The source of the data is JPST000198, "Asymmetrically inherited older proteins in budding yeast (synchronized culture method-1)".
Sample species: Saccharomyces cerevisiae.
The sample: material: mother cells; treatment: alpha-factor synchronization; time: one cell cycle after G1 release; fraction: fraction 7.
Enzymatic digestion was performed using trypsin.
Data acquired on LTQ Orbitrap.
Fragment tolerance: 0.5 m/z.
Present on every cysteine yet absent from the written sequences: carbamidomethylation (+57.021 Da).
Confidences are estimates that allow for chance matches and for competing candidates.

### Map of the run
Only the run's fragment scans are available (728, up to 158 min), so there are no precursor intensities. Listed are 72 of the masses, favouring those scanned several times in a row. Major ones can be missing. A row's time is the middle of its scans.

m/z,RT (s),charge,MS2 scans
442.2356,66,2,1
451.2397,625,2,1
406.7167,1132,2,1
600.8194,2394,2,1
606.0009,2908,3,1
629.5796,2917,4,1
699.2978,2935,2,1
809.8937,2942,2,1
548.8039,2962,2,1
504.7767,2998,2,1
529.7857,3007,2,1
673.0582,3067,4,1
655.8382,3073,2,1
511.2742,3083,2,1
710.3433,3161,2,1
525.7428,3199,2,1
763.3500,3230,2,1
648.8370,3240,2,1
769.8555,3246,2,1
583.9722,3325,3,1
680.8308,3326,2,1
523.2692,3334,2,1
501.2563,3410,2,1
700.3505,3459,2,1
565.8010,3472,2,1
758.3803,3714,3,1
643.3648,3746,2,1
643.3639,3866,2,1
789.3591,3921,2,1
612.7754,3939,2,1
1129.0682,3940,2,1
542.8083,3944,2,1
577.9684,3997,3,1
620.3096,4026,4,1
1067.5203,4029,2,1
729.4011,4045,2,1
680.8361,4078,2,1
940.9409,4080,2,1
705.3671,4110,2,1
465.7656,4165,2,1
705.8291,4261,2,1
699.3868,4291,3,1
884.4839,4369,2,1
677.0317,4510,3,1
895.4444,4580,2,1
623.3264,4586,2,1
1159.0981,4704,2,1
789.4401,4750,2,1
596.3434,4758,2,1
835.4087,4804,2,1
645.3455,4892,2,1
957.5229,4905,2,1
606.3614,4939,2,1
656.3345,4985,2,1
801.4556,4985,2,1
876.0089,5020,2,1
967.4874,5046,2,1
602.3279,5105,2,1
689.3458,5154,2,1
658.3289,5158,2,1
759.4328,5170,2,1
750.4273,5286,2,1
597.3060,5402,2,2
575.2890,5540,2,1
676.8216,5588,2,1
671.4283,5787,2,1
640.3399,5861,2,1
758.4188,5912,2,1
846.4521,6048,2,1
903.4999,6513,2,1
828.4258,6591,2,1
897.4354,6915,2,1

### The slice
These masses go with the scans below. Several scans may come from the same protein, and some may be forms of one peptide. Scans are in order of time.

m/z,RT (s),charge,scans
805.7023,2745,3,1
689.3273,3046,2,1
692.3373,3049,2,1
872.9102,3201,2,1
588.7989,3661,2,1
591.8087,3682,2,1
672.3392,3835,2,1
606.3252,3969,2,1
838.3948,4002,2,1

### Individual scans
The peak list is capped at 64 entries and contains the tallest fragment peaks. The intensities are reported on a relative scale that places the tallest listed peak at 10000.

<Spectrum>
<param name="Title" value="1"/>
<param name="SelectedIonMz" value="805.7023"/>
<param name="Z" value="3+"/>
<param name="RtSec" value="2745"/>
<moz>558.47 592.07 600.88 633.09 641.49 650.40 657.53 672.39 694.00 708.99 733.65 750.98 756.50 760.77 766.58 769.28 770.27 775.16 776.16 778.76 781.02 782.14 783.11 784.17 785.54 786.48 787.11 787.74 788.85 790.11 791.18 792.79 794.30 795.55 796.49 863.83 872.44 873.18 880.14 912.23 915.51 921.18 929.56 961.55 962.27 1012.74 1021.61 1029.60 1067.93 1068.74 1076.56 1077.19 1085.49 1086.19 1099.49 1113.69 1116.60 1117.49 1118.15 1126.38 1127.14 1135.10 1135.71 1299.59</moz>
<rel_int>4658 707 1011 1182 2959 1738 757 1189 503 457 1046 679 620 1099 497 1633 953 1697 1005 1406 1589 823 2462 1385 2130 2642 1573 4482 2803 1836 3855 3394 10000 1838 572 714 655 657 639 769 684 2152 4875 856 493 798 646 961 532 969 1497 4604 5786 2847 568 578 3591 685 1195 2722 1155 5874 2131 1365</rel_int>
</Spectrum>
Interpretation: HNEIYNNNNSVSNENNPSQVK
Confidence in the match: 99%
Fragment assignments: {"558.47": "y5", "672.39": "y6", "786.48": "y7", "915.51": "y8", "1029.60": "y9", "1116.60": "y10", "708.99": "y13++", "880.14": "y16++", "961.55": "y17++", "657.53": "b5", "1113.69": "b9", "600.88": "b10++", "1299.59": "b11", "650.40": "b11++", "694.00": "b12++", "750.98": "b13++", "872.44": "b15++", "929.56": "b16++", "1021.61": "b18++", "1085.49": "b19++", "1135.10": "b20++", "641.49": "b11-H2O++", "1076.56": "b19-H2O++", "1117.49": "y10 M+1"}

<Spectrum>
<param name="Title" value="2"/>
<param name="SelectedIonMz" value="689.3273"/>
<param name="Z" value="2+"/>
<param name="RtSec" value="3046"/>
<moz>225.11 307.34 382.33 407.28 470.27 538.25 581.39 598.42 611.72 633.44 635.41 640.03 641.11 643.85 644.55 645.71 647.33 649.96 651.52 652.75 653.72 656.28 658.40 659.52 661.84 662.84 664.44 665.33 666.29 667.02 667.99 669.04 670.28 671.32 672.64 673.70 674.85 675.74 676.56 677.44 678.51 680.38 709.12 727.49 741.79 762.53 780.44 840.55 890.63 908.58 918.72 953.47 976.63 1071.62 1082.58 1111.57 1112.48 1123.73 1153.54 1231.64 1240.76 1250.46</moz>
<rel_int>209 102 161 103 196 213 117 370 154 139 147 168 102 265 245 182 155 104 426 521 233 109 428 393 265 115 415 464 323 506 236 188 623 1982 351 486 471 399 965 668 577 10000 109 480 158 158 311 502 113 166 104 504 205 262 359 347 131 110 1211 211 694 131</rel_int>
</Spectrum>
Interpretation: HSAELIEQYCK
Confidence in the match: 99%
Fragment assignments: {"598.42": "y4", "727.49": "y5", "840.55": "y6", "953.47": "y7", "1082.58": "y8", "1153.54": "y9", "1240.76": "y10", "225.11": "b2", "651.52": "b6", "780.44": "b7", "908.58": "b8", "1071.62": "b9", "1231.64": "b10", "680.38": "precursor-H2O++"}

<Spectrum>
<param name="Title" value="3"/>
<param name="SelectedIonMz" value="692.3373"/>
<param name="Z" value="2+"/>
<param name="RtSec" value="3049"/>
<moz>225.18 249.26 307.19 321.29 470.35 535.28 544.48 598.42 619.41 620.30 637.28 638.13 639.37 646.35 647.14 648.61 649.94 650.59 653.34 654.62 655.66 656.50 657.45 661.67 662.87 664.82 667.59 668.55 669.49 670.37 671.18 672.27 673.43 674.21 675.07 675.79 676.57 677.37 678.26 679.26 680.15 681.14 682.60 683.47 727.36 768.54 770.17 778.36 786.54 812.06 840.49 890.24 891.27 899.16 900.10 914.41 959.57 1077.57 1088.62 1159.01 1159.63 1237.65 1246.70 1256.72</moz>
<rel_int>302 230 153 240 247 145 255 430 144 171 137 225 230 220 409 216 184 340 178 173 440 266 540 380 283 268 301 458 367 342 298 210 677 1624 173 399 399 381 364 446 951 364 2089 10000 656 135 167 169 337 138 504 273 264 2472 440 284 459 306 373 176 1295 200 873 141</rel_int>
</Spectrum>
Interpretation: unassigned

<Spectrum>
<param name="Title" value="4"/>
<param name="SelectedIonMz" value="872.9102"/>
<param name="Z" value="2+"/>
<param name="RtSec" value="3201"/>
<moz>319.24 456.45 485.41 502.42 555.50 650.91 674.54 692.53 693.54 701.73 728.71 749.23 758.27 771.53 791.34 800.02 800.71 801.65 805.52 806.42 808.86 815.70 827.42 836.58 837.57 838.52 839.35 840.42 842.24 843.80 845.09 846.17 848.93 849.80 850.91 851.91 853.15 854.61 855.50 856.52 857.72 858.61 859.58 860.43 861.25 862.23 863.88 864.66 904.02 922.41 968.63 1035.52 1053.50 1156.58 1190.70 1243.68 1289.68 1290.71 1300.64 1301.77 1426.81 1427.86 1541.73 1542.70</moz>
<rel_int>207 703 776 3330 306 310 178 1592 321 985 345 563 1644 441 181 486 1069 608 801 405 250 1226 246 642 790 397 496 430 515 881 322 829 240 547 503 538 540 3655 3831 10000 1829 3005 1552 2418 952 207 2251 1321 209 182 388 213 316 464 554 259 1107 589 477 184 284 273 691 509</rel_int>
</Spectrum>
Interpretation: DDITGSSTYIHVHDGK
Confidence in the match: 99%
Fragment assignments: {"319.24": "y3", "456.45": "y4", "555.50": "y5", "692.53": "y6", "805.52": "y7", "968.63": "y8", "1156.58": "y10", "1243.68": "y11", "1300.64": "y12", "650.91": "y12++", "701.73": "y13++", "758.27": "y14++", "815.70": "y15++", "502.42": "b5", "1053.50": "b10", "1190.70": "b11", "1289.68": "b12", "1426.81": "b13", "1541.73": "b14", "674.54": "y6-H2O", "922.41": "b9-H2O", "1035.52": "b10-H2O", "863.88": "precursor-H2O++", "693.54": "y6 M+1", "806.42": "y7 M+1", "1290.71": "b12 M+1", "1301.77": "y12 M+1", "1427.86": "b13 M+1", "1542.70": "b14 M+1"}

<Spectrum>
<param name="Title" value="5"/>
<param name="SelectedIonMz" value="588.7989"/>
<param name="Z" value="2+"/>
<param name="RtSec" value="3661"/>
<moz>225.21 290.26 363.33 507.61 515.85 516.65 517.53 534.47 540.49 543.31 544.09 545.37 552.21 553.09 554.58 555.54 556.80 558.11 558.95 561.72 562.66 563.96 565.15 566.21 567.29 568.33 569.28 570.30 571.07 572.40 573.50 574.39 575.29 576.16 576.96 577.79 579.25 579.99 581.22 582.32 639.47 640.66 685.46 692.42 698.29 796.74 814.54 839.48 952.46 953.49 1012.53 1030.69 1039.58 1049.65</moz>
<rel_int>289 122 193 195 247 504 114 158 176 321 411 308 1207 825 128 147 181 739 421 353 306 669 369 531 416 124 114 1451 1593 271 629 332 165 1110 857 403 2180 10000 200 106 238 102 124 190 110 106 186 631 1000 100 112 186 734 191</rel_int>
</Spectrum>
Interpretation: HSIFSLETDK
Confidence in the match: 99%
Fragment assignments: {"839.48": "y7", "952.46": "y8", "1039.58": "y9", "225.21": "b2", "572.40": "b5", "579.99": "precursor-H2O++", "953.49": "y8 M+1"}

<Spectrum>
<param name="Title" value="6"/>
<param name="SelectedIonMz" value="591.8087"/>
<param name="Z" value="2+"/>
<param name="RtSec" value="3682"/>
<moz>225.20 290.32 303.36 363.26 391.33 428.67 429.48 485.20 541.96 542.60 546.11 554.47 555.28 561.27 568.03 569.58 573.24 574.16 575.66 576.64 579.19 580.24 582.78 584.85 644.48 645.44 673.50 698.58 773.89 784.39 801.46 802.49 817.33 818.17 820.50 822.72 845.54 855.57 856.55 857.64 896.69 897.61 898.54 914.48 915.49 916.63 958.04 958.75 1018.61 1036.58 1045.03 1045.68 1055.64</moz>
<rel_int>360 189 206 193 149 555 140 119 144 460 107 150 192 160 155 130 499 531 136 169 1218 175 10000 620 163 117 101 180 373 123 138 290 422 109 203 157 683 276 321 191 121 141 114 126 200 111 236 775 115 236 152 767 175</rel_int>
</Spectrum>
Against scan 5, the neutral mass is about 6.02 Da heavier. The peaks in common include that scan's b2. Shifted by that mass: scan 5's y7 to 845.54, y8 to 958.75, y9 to 1045.68.
Interpretation: HSIFSLETDK(+6.02)
Confidence in the match: 98%
Fragment assignments: {"845.54": "y7", "958.75": "y8", "1045.68": "y9", "225.20": "b2", "582.78": "precursor-H2O++"}

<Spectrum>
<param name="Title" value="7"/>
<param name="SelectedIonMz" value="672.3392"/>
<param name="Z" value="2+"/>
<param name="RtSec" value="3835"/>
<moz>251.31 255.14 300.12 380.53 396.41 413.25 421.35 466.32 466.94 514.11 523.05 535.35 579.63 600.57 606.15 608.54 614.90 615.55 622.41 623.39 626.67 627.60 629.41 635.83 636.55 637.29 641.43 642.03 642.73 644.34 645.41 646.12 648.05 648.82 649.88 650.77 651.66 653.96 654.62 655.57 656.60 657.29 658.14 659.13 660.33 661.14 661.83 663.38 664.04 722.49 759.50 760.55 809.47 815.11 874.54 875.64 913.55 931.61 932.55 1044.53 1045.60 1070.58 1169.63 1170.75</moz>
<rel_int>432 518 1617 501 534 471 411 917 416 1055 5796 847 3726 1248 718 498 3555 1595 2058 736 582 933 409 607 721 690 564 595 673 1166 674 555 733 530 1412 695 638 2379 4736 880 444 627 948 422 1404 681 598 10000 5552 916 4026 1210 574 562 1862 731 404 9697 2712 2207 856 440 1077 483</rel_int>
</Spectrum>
Interpretation: DALLGDHSNFVR
Confidence in the match: 99%
Fragment assignments: {"421.35": "y3", "535.35": "y4", "622.41": "y5", "759.50": "y6", "874.54": "y7", "931.61": "y8", "466.32": "y8++", "1044.53": "y9", "523.05": "y9++", "579.63": "y10++", "614.90": "y11++", "300.12": "b3", "413.25": "b4", "722.49": "b7", "809.47": "b8", "1070.58": "b10", "1169.63": "b11", "913.55": "y8-H2O", "514.11": "y9-H2O++", "663.38": "precursor-H2O++", "623.39": "y5 M+1", "760.55": "y6 M+1", "875.64": "y7 M+1", "932.55": "y8 M+1", "1045.60": "y9 M+1", "1170.75": "b11 M+1"}

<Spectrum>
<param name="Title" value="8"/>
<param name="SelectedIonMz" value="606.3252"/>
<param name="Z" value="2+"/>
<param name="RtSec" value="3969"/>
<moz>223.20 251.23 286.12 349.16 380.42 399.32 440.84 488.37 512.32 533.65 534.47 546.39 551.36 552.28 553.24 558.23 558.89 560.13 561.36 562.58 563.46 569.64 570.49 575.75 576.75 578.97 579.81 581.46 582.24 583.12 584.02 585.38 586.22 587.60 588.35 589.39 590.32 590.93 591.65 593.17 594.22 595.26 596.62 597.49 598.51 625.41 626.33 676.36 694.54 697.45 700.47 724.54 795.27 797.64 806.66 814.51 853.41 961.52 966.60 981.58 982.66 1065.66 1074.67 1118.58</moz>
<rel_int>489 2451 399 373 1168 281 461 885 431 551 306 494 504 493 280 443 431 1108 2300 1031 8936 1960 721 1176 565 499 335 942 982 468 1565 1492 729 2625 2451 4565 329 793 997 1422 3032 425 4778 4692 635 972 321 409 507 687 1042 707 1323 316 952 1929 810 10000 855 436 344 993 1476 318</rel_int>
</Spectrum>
Interpretation: HLFNPDEIVK
Confidence in the match: 99%
Fragment assignments: {"488.37": "y4", "700.47": "y6", "814.51": "y7", "961.52": "y8", "1074.67": "y9", "251.23": "b2", "512.32": "b4", "724.54": "b6", "853.41": "b7", "966.60": "b8", "1065.66": "b9", "585.38": "y5-H2O", "380.42": "b3-H2O", "223.20": "a2", "586.22": "y5-H2O M+1"}

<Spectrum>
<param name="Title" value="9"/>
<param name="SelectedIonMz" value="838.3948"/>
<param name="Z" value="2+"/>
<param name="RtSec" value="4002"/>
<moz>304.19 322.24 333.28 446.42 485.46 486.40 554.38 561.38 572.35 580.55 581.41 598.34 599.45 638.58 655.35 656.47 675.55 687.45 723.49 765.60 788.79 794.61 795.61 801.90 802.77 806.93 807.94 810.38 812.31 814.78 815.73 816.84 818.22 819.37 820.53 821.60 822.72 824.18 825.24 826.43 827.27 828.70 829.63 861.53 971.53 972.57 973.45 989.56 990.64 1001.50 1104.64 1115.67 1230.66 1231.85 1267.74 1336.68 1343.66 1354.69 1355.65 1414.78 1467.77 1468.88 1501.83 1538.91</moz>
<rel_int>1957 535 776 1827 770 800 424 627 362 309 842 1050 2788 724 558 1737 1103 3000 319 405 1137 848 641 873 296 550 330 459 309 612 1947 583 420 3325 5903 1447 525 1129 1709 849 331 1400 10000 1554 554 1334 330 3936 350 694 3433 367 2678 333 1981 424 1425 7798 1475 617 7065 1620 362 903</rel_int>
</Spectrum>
Interpretation: HAISYDQWNDIASR
Confidence in the match: 99%
Fragment assignments: {"333.28": "y3", "446.42": "y4", "561.38": "y5", "675.55": "y6", "861.53": "y7", "989.56": "y8", "1104.64": "y9", "1267.74": "y10", "1354.69": "y11", "1467.77": "y12", "1538.91": "y13", "322.24": "b3", "572.35": "b5", "687.45": "b6", "1001.50": "b8", "1115.67": "b9", "1230.66": "b10", "1343.66": "b11", "1414.78": "b12", "1501.83": "b13", "971.53": "y8-H2O", "972.57": "y8-NH3", "486.40": "y8-H2O++", "1336.68": "y11-H2O", "304.19": "b3-H2O", "554.38": "b5-H2O", "829.63": "precursor-H2O++", "973.45": "y8-NH3 M+1", "990.64": "y8 M+1", "1231.85": "b10 M+1", "1355.65": "y11 M+1", "1468.88": "y12 M+1"}

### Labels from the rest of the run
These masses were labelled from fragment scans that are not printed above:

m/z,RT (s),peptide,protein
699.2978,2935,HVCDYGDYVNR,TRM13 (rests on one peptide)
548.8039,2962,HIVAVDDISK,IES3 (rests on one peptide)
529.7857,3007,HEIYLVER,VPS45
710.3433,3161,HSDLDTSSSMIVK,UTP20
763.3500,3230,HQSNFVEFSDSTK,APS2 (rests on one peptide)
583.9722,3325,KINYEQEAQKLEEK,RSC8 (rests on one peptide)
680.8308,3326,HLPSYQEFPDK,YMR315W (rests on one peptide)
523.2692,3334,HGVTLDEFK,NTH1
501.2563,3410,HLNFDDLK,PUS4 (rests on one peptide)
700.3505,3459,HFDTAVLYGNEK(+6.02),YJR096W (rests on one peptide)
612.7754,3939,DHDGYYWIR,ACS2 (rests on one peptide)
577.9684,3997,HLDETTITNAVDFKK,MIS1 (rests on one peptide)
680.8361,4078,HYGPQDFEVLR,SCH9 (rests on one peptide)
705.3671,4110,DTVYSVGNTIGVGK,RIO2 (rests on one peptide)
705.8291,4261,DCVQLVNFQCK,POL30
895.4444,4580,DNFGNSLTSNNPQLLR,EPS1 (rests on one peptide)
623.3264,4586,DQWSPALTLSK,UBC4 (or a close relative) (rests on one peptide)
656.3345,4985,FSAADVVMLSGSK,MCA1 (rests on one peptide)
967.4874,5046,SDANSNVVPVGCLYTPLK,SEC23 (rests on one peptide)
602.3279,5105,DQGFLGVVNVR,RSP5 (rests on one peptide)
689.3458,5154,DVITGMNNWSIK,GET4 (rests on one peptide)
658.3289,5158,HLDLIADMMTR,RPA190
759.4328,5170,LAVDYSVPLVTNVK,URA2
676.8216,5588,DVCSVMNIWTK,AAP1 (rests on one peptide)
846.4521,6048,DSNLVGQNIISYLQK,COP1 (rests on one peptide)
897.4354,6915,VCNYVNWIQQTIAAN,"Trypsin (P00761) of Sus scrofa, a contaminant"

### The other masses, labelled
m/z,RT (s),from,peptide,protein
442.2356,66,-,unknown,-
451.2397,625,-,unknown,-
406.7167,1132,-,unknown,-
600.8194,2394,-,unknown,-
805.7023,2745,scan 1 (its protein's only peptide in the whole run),HNEIYNNNNSVSNENNPSQVK,ACM1 (rests on one peptide)
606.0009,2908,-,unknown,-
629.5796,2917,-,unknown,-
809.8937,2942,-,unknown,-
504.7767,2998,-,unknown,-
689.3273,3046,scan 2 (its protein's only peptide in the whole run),HSAELIEQYCK,GPM2 (rests on one peptide)
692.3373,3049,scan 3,unknown,-
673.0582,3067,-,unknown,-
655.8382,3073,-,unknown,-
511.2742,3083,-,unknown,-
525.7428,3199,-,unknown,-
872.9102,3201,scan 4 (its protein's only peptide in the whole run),DDITGSSTYIHVHDGK,NSA1 (rests on one peptide)
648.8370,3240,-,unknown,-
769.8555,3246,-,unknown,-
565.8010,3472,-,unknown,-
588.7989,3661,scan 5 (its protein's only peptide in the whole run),HSIFSLETDK,YJU3 (rests on one peptide)
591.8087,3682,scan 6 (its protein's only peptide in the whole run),HSIFSLETDK(+6.02),YJU3 (rests on one peptide)
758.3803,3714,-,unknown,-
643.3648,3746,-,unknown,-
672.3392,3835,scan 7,DALLGDHSNFVR,ZWF1
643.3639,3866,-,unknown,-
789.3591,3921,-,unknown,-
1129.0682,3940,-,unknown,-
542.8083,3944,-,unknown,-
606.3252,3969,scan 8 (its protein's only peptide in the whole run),HLFNPDEIVK,TRI1 (rests on one peptide)
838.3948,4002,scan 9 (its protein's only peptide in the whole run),HAISYDQWNDIASR,TGL5 (rests on one peptide)
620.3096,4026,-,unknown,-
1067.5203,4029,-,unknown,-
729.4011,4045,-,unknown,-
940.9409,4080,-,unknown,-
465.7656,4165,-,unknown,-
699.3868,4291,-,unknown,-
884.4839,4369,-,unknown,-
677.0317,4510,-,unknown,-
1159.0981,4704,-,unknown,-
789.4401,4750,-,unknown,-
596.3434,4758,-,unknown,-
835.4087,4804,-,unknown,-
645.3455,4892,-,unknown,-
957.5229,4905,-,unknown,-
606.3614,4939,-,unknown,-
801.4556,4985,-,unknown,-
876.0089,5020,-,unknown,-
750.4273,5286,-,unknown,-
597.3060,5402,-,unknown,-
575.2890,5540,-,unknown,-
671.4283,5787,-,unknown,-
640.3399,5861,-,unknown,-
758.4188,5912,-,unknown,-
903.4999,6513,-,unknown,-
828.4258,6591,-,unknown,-